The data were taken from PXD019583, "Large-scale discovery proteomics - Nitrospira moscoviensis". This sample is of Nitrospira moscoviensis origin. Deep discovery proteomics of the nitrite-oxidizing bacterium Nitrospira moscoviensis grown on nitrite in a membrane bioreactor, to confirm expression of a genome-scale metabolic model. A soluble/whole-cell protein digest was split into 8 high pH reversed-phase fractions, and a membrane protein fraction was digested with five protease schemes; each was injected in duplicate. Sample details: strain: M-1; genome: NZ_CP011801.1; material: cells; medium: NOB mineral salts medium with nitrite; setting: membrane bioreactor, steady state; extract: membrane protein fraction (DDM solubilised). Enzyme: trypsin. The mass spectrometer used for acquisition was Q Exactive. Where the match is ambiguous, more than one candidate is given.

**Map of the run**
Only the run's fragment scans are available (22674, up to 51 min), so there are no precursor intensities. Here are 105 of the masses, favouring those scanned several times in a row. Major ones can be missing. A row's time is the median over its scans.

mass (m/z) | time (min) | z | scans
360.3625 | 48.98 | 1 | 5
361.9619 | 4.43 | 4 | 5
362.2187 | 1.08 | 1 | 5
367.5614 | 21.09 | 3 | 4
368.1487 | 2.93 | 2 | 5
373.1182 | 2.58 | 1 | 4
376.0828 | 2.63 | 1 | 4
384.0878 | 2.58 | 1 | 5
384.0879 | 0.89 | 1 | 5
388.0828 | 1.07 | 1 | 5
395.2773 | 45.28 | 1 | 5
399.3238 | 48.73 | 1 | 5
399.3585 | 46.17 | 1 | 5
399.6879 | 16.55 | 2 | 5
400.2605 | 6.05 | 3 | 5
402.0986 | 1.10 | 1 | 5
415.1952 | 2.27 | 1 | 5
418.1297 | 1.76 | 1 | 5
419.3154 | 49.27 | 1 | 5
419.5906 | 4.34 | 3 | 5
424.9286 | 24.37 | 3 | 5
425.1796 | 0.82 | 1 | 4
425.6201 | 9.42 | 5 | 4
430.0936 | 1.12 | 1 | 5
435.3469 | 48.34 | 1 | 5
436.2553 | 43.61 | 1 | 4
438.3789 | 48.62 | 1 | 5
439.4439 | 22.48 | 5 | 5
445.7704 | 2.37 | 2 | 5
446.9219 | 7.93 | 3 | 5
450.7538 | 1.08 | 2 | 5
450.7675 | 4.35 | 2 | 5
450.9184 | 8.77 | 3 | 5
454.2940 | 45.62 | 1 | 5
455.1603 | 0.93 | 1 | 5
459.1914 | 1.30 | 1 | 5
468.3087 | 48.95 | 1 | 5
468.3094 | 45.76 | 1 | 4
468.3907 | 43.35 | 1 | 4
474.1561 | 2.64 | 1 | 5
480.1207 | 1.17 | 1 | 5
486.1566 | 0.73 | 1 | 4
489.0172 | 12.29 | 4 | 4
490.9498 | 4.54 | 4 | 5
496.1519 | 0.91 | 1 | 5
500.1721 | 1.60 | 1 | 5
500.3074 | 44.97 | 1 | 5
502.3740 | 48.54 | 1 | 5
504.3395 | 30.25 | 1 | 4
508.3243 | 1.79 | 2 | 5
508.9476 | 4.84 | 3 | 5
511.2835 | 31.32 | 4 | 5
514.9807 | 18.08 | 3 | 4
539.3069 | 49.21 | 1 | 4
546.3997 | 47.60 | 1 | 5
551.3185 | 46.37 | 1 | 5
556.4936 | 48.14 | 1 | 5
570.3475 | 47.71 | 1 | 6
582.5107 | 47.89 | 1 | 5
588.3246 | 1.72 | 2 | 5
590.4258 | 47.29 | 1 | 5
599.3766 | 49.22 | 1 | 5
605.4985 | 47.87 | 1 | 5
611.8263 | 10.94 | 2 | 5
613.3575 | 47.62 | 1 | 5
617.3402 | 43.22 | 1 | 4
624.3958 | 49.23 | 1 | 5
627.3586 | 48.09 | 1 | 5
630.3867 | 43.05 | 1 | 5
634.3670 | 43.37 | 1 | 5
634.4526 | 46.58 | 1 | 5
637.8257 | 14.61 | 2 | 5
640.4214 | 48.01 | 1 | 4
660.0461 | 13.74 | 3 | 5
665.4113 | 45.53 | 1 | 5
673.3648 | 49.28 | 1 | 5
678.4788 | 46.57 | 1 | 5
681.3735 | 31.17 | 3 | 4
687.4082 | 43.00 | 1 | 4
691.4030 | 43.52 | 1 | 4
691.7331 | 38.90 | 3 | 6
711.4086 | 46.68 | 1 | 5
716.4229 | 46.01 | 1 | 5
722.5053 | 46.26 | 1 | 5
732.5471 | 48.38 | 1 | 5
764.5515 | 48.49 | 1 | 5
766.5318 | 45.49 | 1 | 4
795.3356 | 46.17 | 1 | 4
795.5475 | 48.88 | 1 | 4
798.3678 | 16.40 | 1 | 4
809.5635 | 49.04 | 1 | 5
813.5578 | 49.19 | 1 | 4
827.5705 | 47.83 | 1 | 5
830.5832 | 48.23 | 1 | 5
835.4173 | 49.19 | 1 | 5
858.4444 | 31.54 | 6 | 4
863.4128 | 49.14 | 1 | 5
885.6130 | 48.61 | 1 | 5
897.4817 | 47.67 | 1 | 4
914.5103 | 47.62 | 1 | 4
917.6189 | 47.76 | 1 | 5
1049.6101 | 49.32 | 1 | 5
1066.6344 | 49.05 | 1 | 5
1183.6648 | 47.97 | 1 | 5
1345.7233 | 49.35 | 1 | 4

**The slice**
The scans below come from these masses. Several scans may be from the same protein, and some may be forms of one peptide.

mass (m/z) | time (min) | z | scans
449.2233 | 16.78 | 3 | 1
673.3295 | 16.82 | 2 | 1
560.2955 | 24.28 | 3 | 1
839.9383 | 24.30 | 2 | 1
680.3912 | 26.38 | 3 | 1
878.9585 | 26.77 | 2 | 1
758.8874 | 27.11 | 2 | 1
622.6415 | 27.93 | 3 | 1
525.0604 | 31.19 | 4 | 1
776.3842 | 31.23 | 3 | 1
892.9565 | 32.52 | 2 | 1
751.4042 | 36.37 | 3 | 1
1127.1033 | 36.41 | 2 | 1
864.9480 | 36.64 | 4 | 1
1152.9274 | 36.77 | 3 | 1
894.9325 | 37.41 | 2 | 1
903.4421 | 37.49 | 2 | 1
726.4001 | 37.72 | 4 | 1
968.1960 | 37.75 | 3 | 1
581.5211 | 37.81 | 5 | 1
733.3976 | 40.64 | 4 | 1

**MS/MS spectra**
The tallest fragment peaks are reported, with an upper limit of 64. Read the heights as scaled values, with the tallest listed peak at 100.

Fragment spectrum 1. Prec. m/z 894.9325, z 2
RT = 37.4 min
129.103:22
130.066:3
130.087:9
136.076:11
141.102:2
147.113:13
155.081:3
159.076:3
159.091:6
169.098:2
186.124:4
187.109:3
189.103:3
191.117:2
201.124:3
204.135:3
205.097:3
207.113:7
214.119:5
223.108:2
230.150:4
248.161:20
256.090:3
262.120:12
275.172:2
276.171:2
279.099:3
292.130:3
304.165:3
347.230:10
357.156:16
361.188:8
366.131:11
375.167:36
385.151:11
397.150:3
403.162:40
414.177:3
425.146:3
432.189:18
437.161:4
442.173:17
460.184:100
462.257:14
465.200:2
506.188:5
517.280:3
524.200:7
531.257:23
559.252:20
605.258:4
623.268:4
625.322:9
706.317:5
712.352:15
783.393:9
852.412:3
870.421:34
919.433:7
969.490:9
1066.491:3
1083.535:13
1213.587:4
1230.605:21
Best candidate: [-17.0265]-QGSFGVFNVSASYDVTK (secure)
From: Putative Vitamin B12 transporter BtuB (NITMOv2_1830, A0A0K2GBC1)
Fragment ions: 129.10 (y1-H2O), 130.09 (y1-NH3), 136.08 (immonium Y), 147.11 (y1), 159.08 (internal-SA), 169.10 (internal-VS-H2O), 186.12 (internal-NV-CO), 187.11 (internal-VS), 201.12 (internal-VT), 205.10 (internal-FG), 214.12 (internal-NV), 230.15 (y2-H2O), 248.16 (y2), 256.09 (b3), 262.12 (internal-FN), 279.10 (internal-YD), 292.13 (internal-GSF), 304.17 (internal-FGV), 347.23 (y3), 361.19 (internal-VFN), 366.13 (internal-SYD), 375.17 (a4), 385.15 (b4-H2O), 403.16 (b4), 432.19 (a5), 442.17 (b5-H2O), 460.18 (b5), 462.26 (y4), 465.20 (internal-SYDV), 531.26 (a6), 559.25 (b6), 625.32 (y5), 706.32 (b7), 712.35 (y6), 783.39 (y7), 852.41 (y8-H2O), 870.42 (y8), 919.43 (b9), 969.49 (y9), 1083.54 (y10), 1213.59 (y11-NH3), 1230.61 (y11)

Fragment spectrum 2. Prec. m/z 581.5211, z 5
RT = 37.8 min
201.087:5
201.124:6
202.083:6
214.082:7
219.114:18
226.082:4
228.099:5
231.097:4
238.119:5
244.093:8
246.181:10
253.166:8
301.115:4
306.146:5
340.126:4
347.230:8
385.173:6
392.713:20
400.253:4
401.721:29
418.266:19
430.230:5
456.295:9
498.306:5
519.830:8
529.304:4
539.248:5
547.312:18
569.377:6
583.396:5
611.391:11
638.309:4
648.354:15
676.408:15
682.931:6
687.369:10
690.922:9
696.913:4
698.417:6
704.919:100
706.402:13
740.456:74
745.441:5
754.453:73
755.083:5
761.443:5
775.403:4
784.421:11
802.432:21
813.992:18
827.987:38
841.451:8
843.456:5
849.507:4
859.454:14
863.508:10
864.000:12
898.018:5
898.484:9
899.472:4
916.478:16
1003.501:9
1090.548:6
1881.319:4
Best candidate: IRSVIEALRLAEGVFASSSGGPGTEATVK as its M+1 isotope (secure)
From: Putative Vitamin B12 transporter BtuB (NITMOv2_1830, A0A0K2GBC1)
Fragment ions: 201.09 (internal-EA), 201.12 (y4-NH3++), 202.08 (internal-SGG), 219.11 (internal-FA), 231.10 (internal-TE), 246.18 (y2), 253.17 (b2-NH3), 306.15 (internal-FAS), 347.23 (y3), 385.17 (internal-PGTE), 392.71 (y8-H2O++), 400.25 (y4-H2O), 401.72 (y8++), 418.27 (y4), 430.23 (y9++), 456.30 (b4), 519.83 (b9++), 529.30 (y5-H2O), 547.31 (y5), 569.38 (b5), 648.35 (y6), 676.41 (b12++), 687.37 (y7-H2O), 698.42 (b6), 704.92 (b13++), 745.44 (b14-H2O++), 754.45 (b14++), 784.42 (y8-H2O), 802.43 (y8), 827.99 (b15++), 841.45 (y9-H2O), 859.45 (y9), 863.51 (b16++), 898.02 (b17-H2O++), 916.48 (y10), 1003.50 (y11), 1090.55 (y12)

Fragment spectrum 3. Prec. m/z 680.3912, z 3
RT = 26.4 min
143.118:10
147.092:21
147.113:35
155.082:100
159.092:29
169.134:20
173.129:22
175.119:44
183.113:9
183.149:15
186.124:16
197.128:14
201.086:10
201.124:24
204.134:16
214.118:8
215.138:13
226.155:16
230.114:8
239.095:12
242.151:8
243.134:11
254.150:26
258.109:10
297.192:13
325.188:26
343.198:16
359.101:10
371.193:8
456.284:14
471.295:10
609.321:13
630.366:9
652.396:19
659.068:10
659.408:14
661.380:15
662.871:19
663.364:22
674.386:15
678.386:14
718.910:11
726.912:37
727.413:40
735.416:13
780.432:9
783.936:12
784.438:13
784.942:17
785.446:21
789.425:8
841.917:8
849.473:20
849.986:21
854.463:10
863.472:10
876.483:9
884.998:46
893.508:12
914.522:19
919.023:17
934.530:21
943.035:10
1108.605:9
Best candidate: GPVAEVARGALSPSFVRGLR (probable)
From: Diaminopimelate epimerase (dapF, A0A0K2G7Y1)
Fragment ions: 155.08 (b2), 175.12 (y1), 226.16 (a3), 242.15 (internal-GAL), 254.15 (b3), 297.19 (a4), 325.19 (b4), 371.19 (internal-AEVA), 630.37 (y12++), 661.38 (y19+++), 674.39 (precursor-H2O+++), 735.42 (y14-NH3++), 780.43 (b8), 849.47 (y16-NH3++), 876.48 (b18++), 885.00 (y17-NH3++), 893.51 (y17++), 914.52 (y8-NH3), 934.53 (y18-NH3++), 943.04 (y18++), 1108.61 (b12)

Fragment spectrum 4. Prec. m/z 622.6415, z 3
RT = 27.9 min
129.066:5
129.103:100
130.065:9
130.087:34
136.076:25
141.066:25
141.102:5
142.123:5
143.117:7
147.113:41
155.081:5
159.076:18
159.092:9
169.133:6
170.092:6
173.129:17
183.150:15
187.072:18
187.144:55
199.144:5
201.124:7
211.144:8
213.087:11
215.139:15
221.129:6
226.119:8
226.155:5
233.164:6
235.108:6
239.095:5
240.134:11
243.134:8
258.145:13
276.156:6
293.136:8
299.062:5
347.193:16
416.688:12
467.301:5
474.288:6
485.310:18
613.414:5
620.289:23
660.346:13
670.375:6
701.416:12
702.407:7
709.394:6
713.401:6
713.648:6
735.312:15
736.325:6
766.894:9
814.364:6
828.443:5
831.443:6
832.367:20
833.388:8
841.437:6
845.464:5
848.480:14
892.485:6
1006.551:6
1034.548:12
Best candidate: ADFGLRIFNPDGSEAEK (secure)
From: Diaminopimelate epimerase (dapF, A0A0K2G7Y1)
Fragment ions: 129.10 (y1-H2O), 130.09 (y1-NH3), 147.11 (y1), 159.08 (a2), 187.07 (b2), 258.15 (y2-H2O), 276.16 (y2), 347.19 (y3), 416.69 (y8++), 620.29 (y6), 660.35 (b6), 735.31 (y7), 766.89 (y14++), 814.36 (y8-H2O), 832.37 (y8), 1006.55 (a9), 1034.55 (b9)

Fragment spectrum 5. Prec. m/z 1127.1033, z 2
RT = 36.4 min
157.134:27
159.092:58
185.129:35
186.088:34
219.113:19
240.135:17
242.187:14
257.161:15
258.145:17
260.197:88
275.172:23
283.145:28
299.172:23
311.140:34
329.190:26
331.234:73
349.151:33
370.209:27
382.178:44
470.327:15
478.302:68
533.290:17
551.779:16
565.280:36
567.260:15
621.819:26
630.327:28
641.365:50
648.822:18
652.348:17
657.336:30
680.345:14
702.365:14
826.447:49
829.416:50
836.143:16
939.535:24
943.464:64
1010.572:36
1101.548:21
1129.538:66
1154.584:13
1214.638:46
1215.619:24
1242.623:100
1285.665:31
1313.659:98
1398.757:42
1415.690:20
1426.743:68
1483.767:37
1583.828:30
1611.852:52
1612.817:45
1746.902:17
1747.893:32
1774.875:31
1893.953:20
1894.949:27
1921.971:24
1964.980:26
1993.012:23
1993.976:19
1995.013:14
Best candidate: TARETAAQNWIALGQYFAIK as its M+1 isotope (secure)
From: Tetratricopeptide repeat protein (NITMOv2_3816, A0A0K2GGZ1)
Fragment ions: 157.13 (internal-IA-CO), 159.09 (immonium W), 185.13 (internal-IA), 186.09 (internal-GQ), 219.11 (internal-FA), 242.19 (y2-H2O), 260.20 (y2), 283.15 (internal-YF-CO), 299.17 (internal-LGQ), 311.14 (internal-YF), 329.19 (b3), 331.23 (y3), 349.15 (internal-GQY), 370.21 (internal-ALGQ), 382.18 (internal-YFA), 478.30 (y4), 565.28 (b10++), 621.82 (b11++), 630.33 (b6), 641.37 (y5), 648.82 (b12-NH3++), 657.34 (b12++), 826.45 (y7), 829.42 (b8), 939.54 (y8), 943.46 (b9), 1010.57 (y9), 1101.55 (a10), 1129.54 (b10), 1242.62 (b11), 1285.67 (a12), 1313.66 (b12), 1398.76 (a13), 1426.74 (b13), 1483.77 (b14), 1583.83 (a15), 1611.85 (b15), 1746.90 (a16), 1747.89 (a16 isotope), 1774.88 (b16), 1893.95 (a17), 1894.95 (a17 isotope), 1921.97 (b17), 1993.01 (b18)

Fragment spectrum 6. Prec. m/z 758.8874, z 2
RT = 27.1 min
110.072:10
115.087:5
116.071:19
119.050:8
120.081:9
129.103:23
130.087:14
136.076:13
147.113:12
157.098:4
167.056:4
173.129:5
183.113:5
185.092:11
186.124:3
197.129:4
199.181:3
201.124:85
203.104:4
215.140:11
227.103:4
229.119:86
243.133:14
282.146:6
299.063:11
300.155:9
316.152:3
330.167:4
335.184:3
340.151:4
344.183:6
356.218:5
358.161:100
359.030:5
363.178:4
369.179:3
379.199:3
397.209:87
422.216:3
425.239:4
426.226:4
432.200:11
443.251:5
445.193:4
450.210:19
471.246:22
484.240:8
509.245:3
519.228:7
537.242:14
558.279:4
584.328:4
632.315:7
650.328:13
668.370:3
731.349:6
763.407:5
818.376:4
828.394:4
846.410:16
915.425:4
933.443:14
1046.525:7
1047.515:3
Best candidate: DLEILSPAGHSPPSP (secure)
From: Tetratricopeptide repeat protein (NITMOv2_3816, A0A0K2GGZ1)
Fragment ions: 110.07 (immonium H), 116.07 (y1), 185.09 (y2-H2O), 201.12 (a2), 203.10 (y2), 215.14 (internal-LE-CO), 229.12 (b2), 243.13 (internal-LE), 282.15 (y3-H2O), 300.16 (y3), 330.17 (a3), 340.15 (b3-H2O), 356.22 (internal-LEI), 358.16 (b3), 363.18 (internal-PAGH), 369.18 (internal-SPPS), 379.20 (y4-H2O), 397.21 (y4), 443.25 (a4), 450.21 (internal-PAGHS), 471.25 (b4), 484.24 (y5), 584.33 (b5), 731.35 (y8-H2O), 828.39 (y9-H2O), 846.41 (y9), 915.43 (y10-H2O), 933.44 (y10), 1046.53 (y11)

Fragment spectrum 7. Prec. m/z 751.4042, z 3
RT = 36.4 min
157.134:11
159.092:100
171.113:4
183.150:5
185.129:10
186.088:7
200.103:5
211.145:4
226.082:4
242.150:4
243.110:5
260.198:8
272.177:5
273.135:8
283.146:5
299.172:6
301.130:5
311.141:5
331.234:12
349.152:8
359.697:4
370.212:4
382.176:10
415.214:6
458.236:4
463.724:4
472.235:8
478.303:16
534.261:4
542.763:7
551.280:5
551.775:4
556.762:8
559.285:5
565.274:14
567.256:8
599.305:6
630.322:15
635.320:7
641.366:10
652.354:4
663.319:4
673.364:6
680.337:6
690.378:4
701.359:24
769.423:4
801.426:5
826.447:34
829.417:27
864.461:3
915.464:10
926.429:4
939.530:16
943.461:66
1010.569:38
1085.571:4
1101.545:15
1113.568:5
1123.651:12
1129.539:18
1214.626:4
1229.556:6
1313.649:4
Best candidate: TARETAAQNWIALGQYFAIK (secure)
From: Tetratricopeptide repeat protein (NITMOv2_3816, A0A0K2GGZ1)
Fragment ions: 157.13 (internal-IA-CO), 159.09 (immonium W), 171.11 (internal-LG), 185.13 (internal-IA), 186.09 (internal-GQ), 200.10 (internal-AQ), 242.15 (internal-ALG), 243.11 (internal-QN), 260.20 (y2), 273.14 (internal-NW-CO), 283.15 (internal-YF-CO), 299.17 (internal-LGQ), 301.13 (internal-NW), 311.14 (internal-YF), 331.23 (y3), 349.15 (internal-GQY), 370.21 (internal-ALGQ), 382.18 (internal-YFA), 415.21 (b8++), 458.24 (b4), 463.72 (b9-NH3++), 472.24 (b9++), 478.30 (y4), 556.76 (b10-NH3++), 559.29 (b5), 565.27 (b10++), 630.32 (b6), 641.37 (y5), 673.36 (a7), 701.36 (b7), 769.42 (y6), 801.43 (a8), 826.45 (y7), 829.42 (b8), 915.46 (a9), 926.43 (b9-NH3), 939.53 (y8), 943.46 (b9), 1010.57 (y9), 1101.55 (a10), 1123.65 (y10), 1129.54 (b10)

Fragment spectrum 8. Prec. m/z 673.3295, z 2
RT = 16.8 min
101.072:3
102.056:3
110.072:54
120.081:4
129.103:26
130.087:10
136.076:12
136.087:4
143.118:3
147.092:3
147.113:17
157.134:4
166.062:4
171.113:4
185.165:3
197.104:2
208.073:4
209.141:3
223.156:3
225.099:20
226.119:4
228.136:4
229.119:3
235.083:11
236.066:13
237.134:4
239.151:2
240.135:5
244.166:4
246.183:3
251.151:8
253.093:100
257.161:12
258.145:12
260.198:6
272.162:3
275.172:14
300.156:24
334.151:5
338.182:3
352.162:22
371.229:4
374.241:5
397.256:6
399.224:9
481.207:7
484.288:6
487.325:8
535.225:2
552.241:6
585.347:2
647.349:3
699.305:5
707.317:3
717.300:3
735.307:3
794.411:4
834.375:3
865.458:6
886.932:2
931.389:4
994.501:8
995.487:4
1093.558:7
Best candidate: DHVEAFYSHLK (secure)
From: Tetratricopeptide repeat protein (NITMOv2_3816, A0A0K2GGZ1)
Fragment ions: 102.06 (immonium E), 110.07 (immonium H), 120.08 (immonium F), 129.10 (y1-H2O), 130.09 (y1-NH3), 136.08 (immonium Y), 147.11 (y1), 209.14 (internal-HV-CO), 223.16 (internal-HL-CO), 225.10 (a2), 229.12 (internal-VE), 235.08 (b2-H2O), 237.13 (internal-HV), 251.15 (internal-HL), 253.09 (b2), 260.20 (y2), 300.16 (internal-VEA), 334.15 (b3-H2O), 338.18 (internal-SHL), 352.16 (b3), 397.26 (y3), 481.21 (b4), 484.29 (y4), 552.24 (b5), 647.35 (y5), 699.31 (b6), 794.41 (y6), 865.46 (y7), 931.39 (b8-H2O), 994.50 (y8), 1093.56 (y9)

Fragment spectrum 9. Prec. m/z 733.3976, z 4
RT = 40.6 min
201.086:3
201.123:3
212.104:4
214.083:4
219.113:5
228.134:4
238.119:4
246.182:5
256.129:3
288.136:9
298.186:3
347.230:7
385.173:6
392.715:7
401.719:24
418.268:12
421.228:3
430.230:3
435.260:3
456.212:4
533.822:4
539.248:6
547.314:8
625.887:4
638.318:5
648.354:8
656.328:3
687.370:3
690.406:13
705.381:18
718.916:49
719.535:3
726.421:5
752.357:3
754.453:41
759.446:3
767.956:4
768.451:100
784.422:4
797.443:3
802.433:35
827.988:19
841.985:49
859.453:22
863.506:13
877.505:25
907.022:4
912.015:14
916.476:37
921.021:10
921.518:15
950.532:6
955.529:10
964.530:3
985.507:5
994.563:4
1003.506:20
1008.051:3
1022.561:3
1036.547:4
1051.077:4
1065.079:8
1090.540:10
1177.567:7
Best candidate: [+27.9949]-IRSVIEALRLAEGVFASSSGGPGTEATVK (outside chance); or IRS[+27.9949]VIEALRLAEGVFASSSGGPGTEATVK (outside chance)
From: Putative Vitamin B12 transporter BtuB (NITMOv2_1830, A0A0K2GBC1), if the peptide is right
Fragment ions (first sequence): 201.09 (internal-EA), 201.12 (y4-NH3++), 212.10 (internal-GGP), 219.11 (internal-FA), 238.12 (internal-PGT-H2O), 246.18 (y2), 256.13 (internal-PGT), 298.19 (b2), 347.23 (y3), 385.17 (internal-PGTE), 392.72 (y8-H2O++), 401.72 (y8++), 418.27 (y4), 421.23 (y9-H2O++), 430.23 (y9++), 456.21 (internal-PGTEA), 533.82 (b9++), 547.31 (y5), 625.89 (b11++), 648.35 (y6), 687.37 (y7-H2O), 690.41 (b12++), 705.38 (y7), 718.92 (b13++), 726.42 (b6), 759.45 (b14-H2O++), 768.45 (b14++), 784.42 (y8-H2O), 802.43 (y8), 841.99 (b15++), 859.45 (y9), 877.51 (b16++), 912.02 (b17-H2O++), 916.48 (y10), 921.02 (b17++), 921.52 (b17++ isotope), 955.53 (b18-H2O++), 964.53 (b18++), 985.51 (y11-H2O), 1003.51 (y11), 1008.05 (b19++), 1065.08 (b21++), 1090.54 (y12), 1177.57 (y13)

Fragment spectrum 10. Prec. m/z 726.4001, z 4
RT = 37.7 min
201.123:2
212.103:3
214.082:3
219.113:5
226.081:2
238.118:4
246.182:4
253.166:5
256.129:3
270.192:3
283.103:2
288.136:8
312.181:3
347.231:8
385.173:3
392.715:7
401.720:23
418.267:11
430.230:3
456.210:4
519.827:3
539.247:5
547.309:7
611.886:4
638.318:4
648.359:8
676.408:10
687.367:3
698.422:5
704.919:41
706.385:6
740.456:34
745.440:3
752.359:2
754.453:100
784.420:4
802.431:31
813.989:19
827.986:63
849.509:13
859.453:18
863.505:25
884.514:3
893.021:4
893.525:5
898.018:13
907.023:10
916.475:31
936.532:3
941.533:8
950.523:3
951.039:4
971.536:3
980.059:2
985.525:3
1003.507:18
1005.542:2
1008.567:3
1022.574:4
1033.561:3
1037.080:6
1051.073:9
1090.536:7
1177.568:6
Best candidate: IRSVIEALRLAEGVFASSSGGPGTEATVK (secure)
From: Putative Vitamin B12 transporter BtuB (NITMOv2_1830, A0A0K2GBC1)
Fragment ions: 201.12 (y4-NH3++), 212.10 (internal-GGP), 219.11 (internal-FA), 238.12 (internal-PGT-H2O), 246.18 (y2), 253.17 (b2-NH3), 256.13 (internal-PGT), 270.19 (b2), 347.23 (y3), 385.17 (internal-PGTE), 392.72 (y8-H2O++), 401.72 (y8++), 418.27 (y4), 430.23 (y9++), 456.21 (internal-PGTEA), 519.83 (b9++), 547.31 (y5), 611.89 (b11++), 648.36 (y6), 676.41 (b12++), 687.37 (y7-H2O), 698.42 (b6), 704.92 (b13++), 754.45 (b14++), 784.42 (y8-H2O), 802.43 (y8), 827.99 (b15++), 859.45 (y9), 863.51 (b16++), 898.02 (b17-H2O++), 907.02 (b17++), 916.48 (y10), 941.53 (b18-H2O++), 1003.51 (y11), 1022.57 (b20++), 1051.07 (b21++), 1090.54 (y12), 1177.57 (y13)

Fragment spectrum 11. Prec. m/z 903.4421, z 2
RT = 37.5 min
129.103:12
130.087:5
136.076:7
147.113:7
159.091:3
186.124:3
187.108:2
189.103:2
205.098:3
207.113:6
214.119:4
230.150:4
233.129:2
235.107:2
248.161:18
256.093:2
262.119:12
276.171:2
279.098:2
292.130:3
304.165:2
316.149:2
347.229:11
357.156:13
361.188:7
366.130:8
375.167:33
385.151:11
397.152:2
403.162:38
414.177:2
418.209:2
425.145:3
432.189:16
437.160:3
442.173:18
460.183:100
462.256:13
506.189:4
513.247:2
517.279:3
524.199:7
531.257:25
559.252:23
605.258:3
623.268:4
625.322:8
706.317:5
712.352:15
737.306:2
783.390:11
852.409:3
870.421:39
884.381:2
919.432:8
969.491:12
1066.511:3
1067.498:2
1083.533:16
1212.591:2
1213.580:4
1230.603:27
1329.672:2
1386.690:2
Relative to scan 1, the neutral mass is about 17.02 Da heavier. Shared peaks include that scan's y4, y5, y6, y7, y8, y9, y10 and y11.
Best candidate: QGSFGVFNVSASYDVTK (secure)
From: Putative Vitamin B12 transporter BtuB (NITMOv2_1830, A0A0K2GBC1)
Fragment ions: 129.10 (y1-H2O), 130.09 (y1-NH3), 136.08 (immonium Y), 147.11 (y1), 186.12 (internal-NV-CO), 187.11 (internal-VS), 205.10 (internal-FG), 207.11 (internal-SF-CO), 214.12 (internal-NV), 230.15 (y2-H2O), 235.11 (internal-SF), 248.16 (y2), 256.09 (b3-NH3), 262.12 (internal-FN), 279.10 (internal-YD), 292.13 (internal-GSF), 304.17 (internal-FGV), 316.15 (internal-DVT), 347.23 (y3), 361.19 (internal-VFN), 366.13 (internal-SYD), 403.16 (b4-NH3), 418.21 (internal-GVFN), 460.18 (b5-NH3), 462.26 (y4), 559.25 (b6-NH3), 625.32 (y5), 706.32 (b7-NH3), 712.35 (y6), 783.39 (y7), 852.41 (y8-H2O), 870.42 (y8), 919.43 (b9-NH3), 969.49 (y9), 1066.51 (y10-NH3), 1083.53 (y10), 1212.59 (y11-H2O), 1213.58 (y11-NH3), 1230.60 (y11), 1329.67 (y12), 1386.69 (y13)

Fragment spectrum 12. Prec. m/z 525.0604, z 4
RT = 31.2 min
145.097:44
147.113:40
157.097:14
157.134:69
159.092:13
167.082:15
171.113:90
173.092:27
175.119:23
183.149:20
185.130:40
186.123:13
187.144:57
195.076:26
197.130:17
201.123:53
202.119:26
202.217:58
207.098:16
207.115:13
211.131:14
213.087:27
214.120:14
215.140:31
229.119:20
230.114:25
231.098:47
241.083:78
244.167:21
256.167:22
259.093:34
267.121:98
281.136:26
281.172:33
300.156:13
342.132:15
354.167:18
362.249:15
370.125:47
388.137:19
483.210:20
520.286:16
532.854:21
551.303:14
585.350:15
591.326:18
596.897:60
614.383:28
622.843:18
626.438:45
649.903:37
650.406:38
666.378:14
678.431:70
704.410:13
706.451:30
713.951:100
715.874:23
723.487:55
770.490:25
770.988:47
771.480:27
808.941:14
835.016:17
Best candidate: AVEEELAYSLRLPPLLRK (secure)
From: Polymerase nucleotidyl transferase domain-containing protein (NITMOv2_1696, A0A0K2GAX1)
Fragment ions: 147.11 (y1), 171.11 (b2), 300.16 (b3), 362.25 (y6++), 370.13 (internal-EEE-H2O), 388.14 (internal-EEE), 520.29 (internal-YSLR), 596.90 (y10++), 626.44 (y5), 678.43 (y11++), 706.45 (y6-NH3), 713.95 (y12++), 723.49 (y6), 770.49 (y13++), 835.02 (y14++)

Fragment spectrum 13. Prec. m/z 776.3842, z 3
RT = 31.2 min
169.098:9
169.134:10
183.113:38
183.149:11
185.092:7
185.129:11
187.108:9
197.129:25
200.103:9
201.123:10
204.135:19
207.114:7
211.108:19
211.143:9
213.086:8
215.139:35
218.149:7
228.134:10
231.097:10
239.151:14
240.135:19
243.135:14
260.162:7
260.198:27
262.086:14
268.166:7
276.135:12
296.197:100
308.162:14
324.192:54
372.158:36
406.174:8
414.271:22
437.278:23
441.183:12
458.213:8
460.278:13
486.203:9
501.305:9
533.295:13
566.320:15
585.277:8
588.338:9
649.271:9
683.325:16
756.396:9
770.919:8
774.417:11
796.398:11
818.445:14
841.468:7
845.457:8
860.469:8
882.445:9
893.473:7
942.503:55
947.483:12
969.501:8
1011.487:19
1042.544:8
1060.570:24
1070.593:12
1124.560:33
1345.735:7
Best candidate: ELM[+15.9949]NYQWFQKPAWQAEIK as its M+1 isotope (probable)
From: Type 2 DNA topoisomerase 6 subunit A (top6A, A0A0K2GCU4)
Fragment ions: 215.14 (a2), 243.14 (b2), 260.20 (y2), 372.16 (b3-H2O), 406.17 (internal-NYQ), 460.28 (y4), 486.20 (b4-H2O), 588.34 (y5), 649.27 (b5-H2O), 774.42 (y6), 845.46 (y7), 942.50 (y8), 1070.59 (y9), 1345.74 (y11)

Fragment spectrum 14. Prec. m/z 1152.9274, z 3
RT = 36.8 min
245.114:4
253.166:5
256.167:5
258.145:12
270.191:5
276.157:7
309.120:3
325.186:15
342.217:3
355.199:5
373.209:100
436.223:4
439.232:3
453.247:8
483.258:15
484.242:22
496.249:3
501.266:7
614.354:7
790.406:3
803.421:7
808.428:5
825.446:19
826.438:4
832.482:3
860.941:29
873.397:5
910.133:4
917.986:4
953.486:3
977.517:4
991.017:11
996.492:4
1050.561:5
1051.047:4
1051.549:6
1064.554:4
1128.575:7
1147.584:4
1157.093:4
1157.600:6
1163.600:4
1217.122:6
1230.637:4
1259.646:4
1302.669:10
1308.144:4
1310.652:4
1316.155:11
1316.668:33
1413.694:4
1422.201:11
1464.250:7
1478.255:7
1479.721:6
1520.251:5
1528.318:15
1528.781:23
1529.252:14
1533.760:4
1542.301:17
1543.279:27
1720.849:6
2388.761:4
Best candidate: LRASYGTGFRAPTLNDLFFQGFGNPNLQPEK as its M+1 isotope (probable)
From: Putative Vitamin B12 transporter BtuB (NITMOv2_1830, A0A0K2GBC1)
Fragment ions: 253.17 (b2-NH3), 258.15 (y2-H2O), 270.19 (b2), 276.16 (y2), 325.19 (internal-PNL), 355.20 (y3-H2O), 373.21 (y3), 439.23 (internal-NPNL), 453.25 (internal-PNLQ), 483.26 (y4-H2O), 484.24 (y4-NH3), 501.27 (y4), 614.35 (y5), 803.42 (b15++), 808.43 (y7-NH3), 825.45 (y7), 860.94 (b16++), 953.49 (b9), 991.02 (b18++), 996.49 (y9), 1064.55 (b19++), 1128.58 (b20++), 1157.09 (b21++), 1157.60 (b21++ isotope), 1163.60 (b11-NH3), 1230.64 (b22++), 1259.65 (b12-H2O), 1310.65 (y12-H2O), 1316.16 (b24++), 1316.67 (y23-H2O++), 1478.26 (b27++), 1533.76 (b28-NH3++), 1542.30 (b28++), 1720.85 (b16)

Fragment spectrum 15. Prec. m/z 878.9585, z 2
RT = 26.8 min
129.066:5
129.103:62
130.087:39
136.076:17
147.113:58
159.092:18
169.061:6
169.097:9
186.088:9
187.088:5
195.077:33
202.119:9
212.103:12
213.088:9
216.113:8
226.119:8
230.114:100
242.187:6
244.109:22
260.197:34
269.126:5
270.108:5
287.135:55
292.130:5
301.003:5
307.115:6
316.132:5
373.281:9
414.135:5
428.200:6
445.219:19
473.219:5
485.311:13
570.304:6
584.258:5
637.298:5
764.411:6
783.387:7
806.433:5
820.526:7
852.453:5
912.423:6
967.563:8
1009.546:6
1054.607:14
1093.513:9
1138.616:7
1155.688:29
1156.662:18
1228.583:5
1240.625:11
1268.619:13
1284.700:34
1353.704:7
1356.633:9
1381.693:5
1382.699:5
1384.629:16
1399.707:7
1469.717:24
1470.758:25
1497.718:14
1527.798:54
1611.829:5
Best candidate: TQGWETSFRYQIIK (secure)
From: Putative Vitamin B12 transporter BtuB (NITMOv2_1830, A0A0K2GBC1)
Fragment ions: 129.10 (y1-H2O), 130.09 (y1-NH3), 136.08 (immonium Y), 147.11 (y1), 159.09 (immonium W), 186.09 (internal-QG), 202.12 (a2), 212.10 (b2-H2O), 213.09 (b2-NH3), 216.11 (internal-GW-CO), 230.11 (b2), 242.19 (y2-H2O), 244.11 (internal-GW), 260.20 (y2), 269.13 (b3-H2O), 270.11 (b3-NH3), 287.14 (b3), 292.13 (internal-YQ), 316.13 (internal-WE), 373.28 (y3), 445.22 (a4), 473.22 (b4), 1054.61 (y8), 1093.51 (b9), 1284.70 (y10), 1356.63 (a11), 1384.63 (b11), 1469.72 (a12), 1497.72 (b12), 1527.80 (y12)

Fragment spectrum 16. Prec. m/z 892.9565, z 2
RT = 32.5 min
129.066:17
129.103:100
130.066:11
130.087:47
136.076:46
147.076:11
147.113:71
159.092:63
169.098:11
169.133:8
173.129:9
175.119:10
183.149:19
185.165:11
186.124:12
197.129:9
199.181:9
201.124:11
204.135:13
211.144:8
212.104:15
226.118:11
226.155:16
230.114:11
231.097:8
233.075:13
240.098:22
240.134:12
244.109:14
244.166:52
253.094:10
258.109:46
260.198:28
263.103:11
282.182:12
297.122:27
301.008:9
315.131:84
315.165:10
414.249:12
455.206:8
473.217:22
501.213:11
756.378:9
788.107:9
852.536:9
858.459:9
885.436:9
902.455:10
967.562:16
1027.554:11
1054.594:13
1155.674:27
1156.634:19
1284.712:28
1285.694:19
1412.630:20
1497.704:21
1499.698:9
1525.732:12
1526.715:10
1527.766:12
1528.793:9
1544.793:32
Against scan 15, the neutral mass is about 28.00 Da heavier. Shared peaks include that scan's y1, y2, y8, y10 and y12. Moved by the same mass: scan 15's b2 to 258.11, b3 to 315.13, b4 to 501.21, b11 to 1412.63, b12 to 1525.73.
Best candidate: [+27.9949]-TQGWETSFRYQIIK (probable)
From: Putative Vitamin B12 transporter BtuB (NITMOv2_1830, A0A0K2GBC1)
Fragment ions: 129.10 (y1-H2O), 130.09 (y1-NH3), 136.08 (immonium Y), 147.11 (y1), 159.09 (immonium W), 230.11 (a2), 231.10 (internal-ET), 240.10 (b2-H2O), 244.11 (internal-GW), 258.11 (b2), 260.20 (y2), 297.12 (b3-H2O), 315.13 (b3), 473.22 (a4), 501.21 (b4), 967.56 (y7), 1054.59 (y8), 1155.67 (y9), 1284.71 (y10), 1412.63 (b11), 1525.73 (b12), 1527.77 (y12)

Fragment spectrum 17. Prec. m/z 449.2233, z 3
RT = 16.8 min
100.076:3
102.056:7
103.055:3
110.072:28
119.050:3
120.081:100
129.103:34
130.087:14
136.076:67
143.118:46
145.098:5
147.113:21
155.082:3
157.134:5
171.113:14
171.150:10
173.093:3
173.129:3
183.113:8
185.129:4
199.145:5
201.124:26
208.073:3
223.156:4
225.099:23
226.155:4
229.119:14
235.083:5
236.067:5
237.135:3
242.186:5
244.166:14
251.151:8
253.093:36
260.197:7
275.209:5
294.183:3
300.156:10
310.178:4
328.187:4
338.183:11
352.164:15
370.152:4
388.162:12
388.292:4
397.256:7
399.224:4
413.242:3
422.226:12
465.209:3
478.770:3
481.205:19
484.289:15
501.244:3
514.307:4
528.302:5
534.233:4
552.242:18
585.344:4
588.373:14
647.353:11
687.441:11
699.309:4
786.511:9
Same neutral mass as scan 8, at another charge and at about the same time. The peaks in common include that scan's b4, b5, b6, y1, y2, y3, y4 and y5.
Best candidate: DHVEAFYSHLK (secure)
From: Tetratricopeptide repeat protein (NITMOv2_3816, A0A0K2GGZ1)
Fragment ions: 102.06 (immonium E), 110.07 (immonium H), 120.08 (immonium F), 129.10 (y1-H2O), 130.09 (y1-NH3), 136.08 (immonium Y), 147.11 (y1), 201.12 (internal-VE-CO), 223.16 (internal-HL-CO), 225.10 (a2), 229.12 (internal-VE), 235.08 (b2-H2O), 237.14 (internal-HV), 242.19 (y2-H2O), 251.15 (internal-HL), 253.09 (b2), 260.20 (y2), 300.16 (internal-VEA), 338.18 (internal-SHL), 352.16 (b3), 370.15 (internal-YSH-H2O), 388.16 (internal-YSH), 397.26 (y3), 481.21 (b4), 484.29 (y4), 501.24 (internal-YSHL), 534.23 (b5-H2O), 552.24 (b5), 647.35 (y5), 699.31 (b6)

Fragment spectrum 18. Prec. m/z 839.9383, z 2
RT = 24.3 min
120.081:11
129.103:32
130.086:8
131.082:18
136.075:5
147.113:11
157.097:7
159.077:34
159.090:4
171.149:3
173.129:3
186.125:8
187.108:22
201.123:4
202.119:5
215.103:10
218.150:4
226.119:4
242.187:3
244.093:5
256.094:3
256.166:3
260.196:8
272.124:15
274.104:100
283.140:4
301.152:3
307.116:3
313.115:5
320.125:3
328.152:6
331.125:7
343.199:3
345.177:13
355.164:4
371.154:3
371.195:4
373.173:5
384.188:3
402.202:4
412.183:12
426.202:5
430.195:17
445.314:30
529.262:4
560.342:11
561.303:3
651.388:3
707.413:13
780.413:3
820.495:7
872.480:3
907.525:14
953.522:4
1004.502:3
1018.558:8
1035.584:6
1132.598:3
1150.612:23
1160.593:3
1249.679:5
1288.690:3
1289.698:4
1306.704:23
Best candidate: SADVGVDQSLFDGKLK (secure)
From: Putative Vitamin B12 transporter BtuB (NITMOv2_1830, A0A0K2GBC1)
Fragment ions: 120.08 (immonium F), 129.10 (y1-H2O), 130.09 (y1-NH3), 131.08 (a2), 147.11 (y1), 157.10 (internal-VG), 159.08 (b2), 173.13 (internal-SL-CO), 186.13 (internal-GK), 187.11 (internal-DV-CO), 201.12 (internal-SL), 215.10 (internal-DV), 242.19 (y2-H2O), 244.09 (internal-DQ), 256.09 (b3-H2O), 256.17 (internal-VGV), 260.20 (y2), 272.12 (internal-DVG), 274.10 (b3), 301.15 (internal-DGK), 313.12 (internal-DQS-H2O), 320.13 (internal-FDG), 331.13 (internal-DQS), 345.18 (a4), 355.16 (b4-H2O), 371.20 (internal-DVGV), 373.17 (b4), 402.20 (a5), 412.18 (b5-H2O), 430.20 (b5), 445.31 (y4), 529.26 (b6), 560.34 (y5), 707.41 (y6), 820.50 (y7), 907.53 (y8), 1018.56 (y9-NH3), 1035.58 (y9), 1132.60 (y10-H2O), 1150.61 (y10), 1249.68 (y11), 1288.69 (y12-H2O), 1289.70 (y12-H2O isotope), 1306.70 (y12)

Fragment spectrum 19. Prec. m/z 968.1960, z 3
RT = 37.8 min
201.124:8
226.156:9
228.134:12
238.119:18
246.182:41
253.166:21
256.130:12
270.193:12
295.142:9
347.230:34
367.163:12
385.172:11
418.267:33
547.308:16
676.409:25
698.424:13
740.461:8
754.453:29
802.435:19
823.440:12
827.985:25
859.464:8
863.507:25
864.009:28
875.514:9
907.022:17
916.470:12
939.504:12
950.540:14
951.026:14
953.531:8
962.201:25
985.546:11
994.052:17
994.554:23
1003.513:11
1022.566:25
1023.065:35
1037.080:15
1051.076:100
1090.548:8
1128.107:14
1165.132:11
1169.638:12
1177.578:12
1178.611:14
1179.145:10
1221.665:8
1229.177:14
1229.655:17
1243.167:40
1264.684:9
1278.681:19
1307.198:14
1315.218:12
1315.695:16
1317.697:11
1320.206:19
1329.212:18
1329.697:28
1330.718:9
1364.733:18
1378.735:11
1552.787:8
Same neutral mass as scan 10, in a different charge state and at about the same time. Recurring here: that scan's y4, y5, y8, y9, y10, y11, y12 and y13.
Best candidate: IRSVIEALRLAEGVFASSSGGPGTEATVK (secure)
From: Putative Vitamin B12 transporter BtuB (NITMOv2_1830, A0A0K2GBC1)
Fragment ions: 201.12 (y4-NH3++), 238.12 (internal-PGT-H2O), 246.18 (y2), 253.17 (b2-NH3), 256.13 (internal-PGT), 270.19 (b2), 347.23 (y3), 385.17 (internal-PGTE), 418.27 (y4), 547.31 (y5), 676.41 (b12++), 698.42 (b6), 754.45 (b14++), 802.44 (y8), 827.99 (b15++), 859.46 (y9), 863.51 (b16++), 864.01 (b16++ isotope), 907.02 (b17++), 916.47 (y10), 950.54 (b18++), 962.20 (precursor-H2O+++), 985.55 (b19-NH3++), 994.05 (b19++), 994.55 (b19++ isotope), 1003.51 (y11), 1022.57 (b20++), 1023.07 (b20++ isotope), 1051.08 (b21++), 1090.55 (y12), 1128.11 (b23++), 1169.64 (b24-H2O++), 1177.58 (y13), 1243.17 (b25++), 1264.68 (y26-H2O++), 1278.68 (b26++), 1320.21 (b27-H2O++), 1329.21 (b27++), 1378.74 (b28++)

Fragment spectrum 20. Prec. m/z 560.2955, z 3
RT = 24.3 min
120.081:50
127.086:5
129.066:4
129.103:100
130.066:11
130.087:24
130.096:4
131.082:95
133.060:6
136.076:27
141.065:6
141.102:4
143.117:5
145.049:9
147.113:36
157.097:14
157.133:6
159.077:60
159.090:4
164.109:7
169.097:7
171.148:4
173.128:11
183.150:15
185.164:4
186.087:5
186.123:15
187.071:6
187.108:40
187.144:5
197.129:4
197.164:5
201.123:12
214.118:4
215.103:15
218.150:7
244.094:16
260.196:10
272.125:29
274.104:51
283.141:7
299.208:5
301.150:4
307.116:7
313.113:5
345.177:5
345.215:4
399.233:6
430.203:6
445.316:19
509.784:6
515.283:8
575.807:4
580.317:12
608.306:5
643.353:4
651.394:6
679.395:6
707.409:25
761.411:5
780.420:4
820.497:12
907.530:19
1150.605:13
Same neutral mass as scan 18, in a different charge state and at about the same time. Shared peaks include scan 18's b3, y1, y2, y4, y6, y7, y8 and y10.
Best candidate: SADVGVDQSLFDGKLK (secure)
From: Putative Vitamin B12 transporter BtuB (NITMOv2_1830, A0A0K2GBC1)
Fragment ions: 120.08 (immonium F), 129.10 (y1-H2O), 130.09 (y1-NH3), 131.08 (a2), 141.07 (b2-H2O), 147.11 (y1), 157.10 (internal-VG), 159.08 (b2), 173.13 (internal-SL-CO), 186.12 (internal-GK), 187.07 (internal-AD), 187.11 (internal-DV-CO), 201.12 (internal-SL), 215.10 (internal-DV), 244.09 (internal-DQ), 260.20 (y2), 272.13 (internal-DVG), 274.10 (b3), 299.21 (internal-GKL), 301.15 (internal-DGK), 445.32 (y4), 509.78 (y9-NH3++), 575.81 (y10++), 707.41 (y6), 820.50 (y7), 907.53 (y8), 1150.61 (y10)

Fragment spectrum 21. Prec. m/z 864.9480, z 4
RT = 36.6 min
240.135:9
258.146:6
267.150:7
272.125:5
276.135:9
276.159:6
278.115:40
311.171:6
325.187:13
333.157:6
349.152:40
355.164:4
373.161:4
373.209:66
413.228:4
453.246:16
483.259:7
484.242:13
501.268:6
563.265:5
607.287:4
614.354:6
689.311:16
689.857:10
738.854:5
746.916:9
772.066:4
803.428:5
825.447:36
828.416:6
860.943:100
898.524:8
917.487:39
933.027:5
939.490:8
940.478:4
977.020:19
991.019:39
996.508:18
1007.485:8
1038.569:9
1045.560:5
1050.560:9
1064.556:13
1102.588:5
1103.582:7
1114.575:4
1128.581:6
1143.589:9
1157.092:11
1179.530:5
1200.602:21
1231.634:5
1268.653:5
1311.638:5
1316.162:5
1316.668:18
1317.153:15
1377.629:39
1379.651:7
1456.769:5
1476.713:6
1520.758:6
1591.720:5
Best candidate: LRASYGTGFRAPTLNDLFFQGFGNPNLQPEK as its M+1 isotope (secure)
From: Putative Vitamin B12 transporter BtuB (NITMOv2_1830, A0A0K2GBC1)
Fragment ions: 258.15 (y2-H2O), 276.14 (internal-FQ), 276.16 (y2), 325.19 (internal-PNL), 333.16 (internal-FQG), 355.16 (internal-QPE), 373.21 (y3), 413.23 (y7++), 453.25 (internal-PNLQ), 483.26 (y4-H2O), 484.24 (y4-NH3), 501.27 (y4), 614.35 (y5), 689.86 (b13++), 803.43 (b15++), 825.45 (y7), 860.94 (b16++), 917.49 (b17++), 939.49 (y8), 991.02 (b18++), 996.51 (y9), 1064.56 (b19++), 1128.58 (b20++), 1143.59 (y10), 1157.09 (b21++), 1200.60 (y11), 1311.64 (y12-NH3), 1316.16 (b24++), 1316.67 (y23-H2O++), 1317.15 (y23-NH3++)

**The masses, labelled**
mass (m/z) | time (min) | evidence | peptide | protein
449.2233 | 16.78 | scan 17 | DHVEAFYSHLK | Tetratricopeptide repeat protein (A0A0K2GGZ1)
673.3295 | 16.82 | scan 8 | DHVEAFYSHLK | Tetratricopeptide repeat protein (A0A0K2GGZ1)
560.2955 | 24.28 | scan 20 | SADVGVDQSLFDGKLK | Putative Vitamin B12 transporter BtuB (A0A0K2GBC1)
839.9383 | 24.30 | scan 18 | SADVGVDQSLFDGKLK | Putative Vitamin B12 transporter BtuB (A0A0K2GBC1)
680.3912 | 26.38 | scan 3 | GPVAEVARGALSPSFVRGLR | dapF
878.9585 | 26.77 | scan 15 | TQGWETSFRYQIIK | Putative Vitamin B12 transporter BtuB (A0A0K2GBC1)
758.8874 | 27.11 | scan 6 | DLEILSPAGHSPPSP | Tetratricopeptide repeat protein (A0A0K2GGZ1)
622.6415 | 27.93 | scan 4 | ADFGLRIFNPDGSEAEK | dapF
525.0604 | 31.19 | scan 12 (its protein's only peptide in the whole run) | AVEEELAYSLRLPPLLRK | Polymerase nucleotidyl transferase domain-containing protein (A0A0K2GAX1) (rests on one peptide)
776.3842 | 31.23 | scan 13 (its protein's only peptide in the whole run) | ELM[+15.9949]NYQWFQKPAWQAEIK as its M+1 isotope | top6A (rests on one peptide)
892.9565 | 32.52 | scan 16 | [+27.9949]-TQGWETSFRYQIIK | Putative Vitamin B12 transporter BtuB (A0A0K2GBC1)
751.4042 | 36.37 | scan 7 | TARETAAQNWIALGQYFAIK | Tetratricopeptide repeat protein (A0A0K2GGZ1)
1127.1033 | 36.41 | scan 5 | TARETAAQNWIALGQYFAIK as its M+1 isotope | Tetratricopeptide repeat protein (A0A0K2GGZ1)
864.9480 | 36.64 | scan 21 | LRASYGTGFRAPTLNDLFFQGFGNPNLQPEK as its M+1 isotope | Putative Vitamin B12 transporter BtuB (A0A0K2GBC1)
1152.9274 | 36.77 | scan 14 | LRASYGTGFRAPTLNDLFFQGFGNPNLQPEK as its M+1 isotope | Putative Vitamin B12 transporter BtuB (A0A0K2GBC1)
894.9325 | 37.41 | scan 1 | [-17.0265]-QGSFGVFNVSASYDVTK | Putative Vitamin B12 transporter BtuB (A0A0K2GBC1)
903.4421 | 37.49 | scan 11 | QGSFGVFNVSASYDVTK | Putative Vitamin B12 transporter BtuB (A0A0K2GBC1)
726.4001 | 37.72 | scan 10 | IRSVIEALRLAEGVFASSSGGPGTEATVK | Putative Vitamin B12 transporter BtuB (A0A0K2GBC1)
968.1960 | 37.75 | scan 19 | IRSVIEALRLAEGVFASSSGGPGTEATVK | Putative Vitamin B12 transporter BtuB (A0A0K2GBC1)
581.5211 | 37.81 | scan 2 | IRSVIEALRLAEGVFASSSGGPGTEATVK as its M+1 isotope | Putative Vitamin B12 transporter BtuB (A0A0K2GBC1)
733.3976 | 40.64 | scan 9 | [+27.9949]-IRSVIEALRLAEGVFASSSGGPGTEATVK (only a guess) | Putative Vitamin B12 transporter BtuB (A0A0K2GBC1), if the peptide is right

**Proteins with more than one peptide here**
- Scans 1, 2, 10, 11, 14, 15, 16, 18, 19, 20 and 21: 5 peptides of Putative Vitamin B12 transporter BtuB (NITMOv2_1830, A0A0K2GBC1). These scans cover residues 75-103, 448-478, 481-496, 537-550 and 621-637 of its 674 residues. Scan 9 may belong here too.
- Scans 3 and 4: 2 peptides of Diaminopimelate epimerase (dapF, A0A0K2G7Y1). These scans cover residues 56-72 and 270-289 of its 289 residues.
- Scans 5, 6, 7, 8 and 17: 3 peptides of Tetratricopeptide repeat protein (NITMOv2_3816, A0A0K2GGZ1). These scans cover residues 36-46, 92-111 and 146-160 of its 160 residues.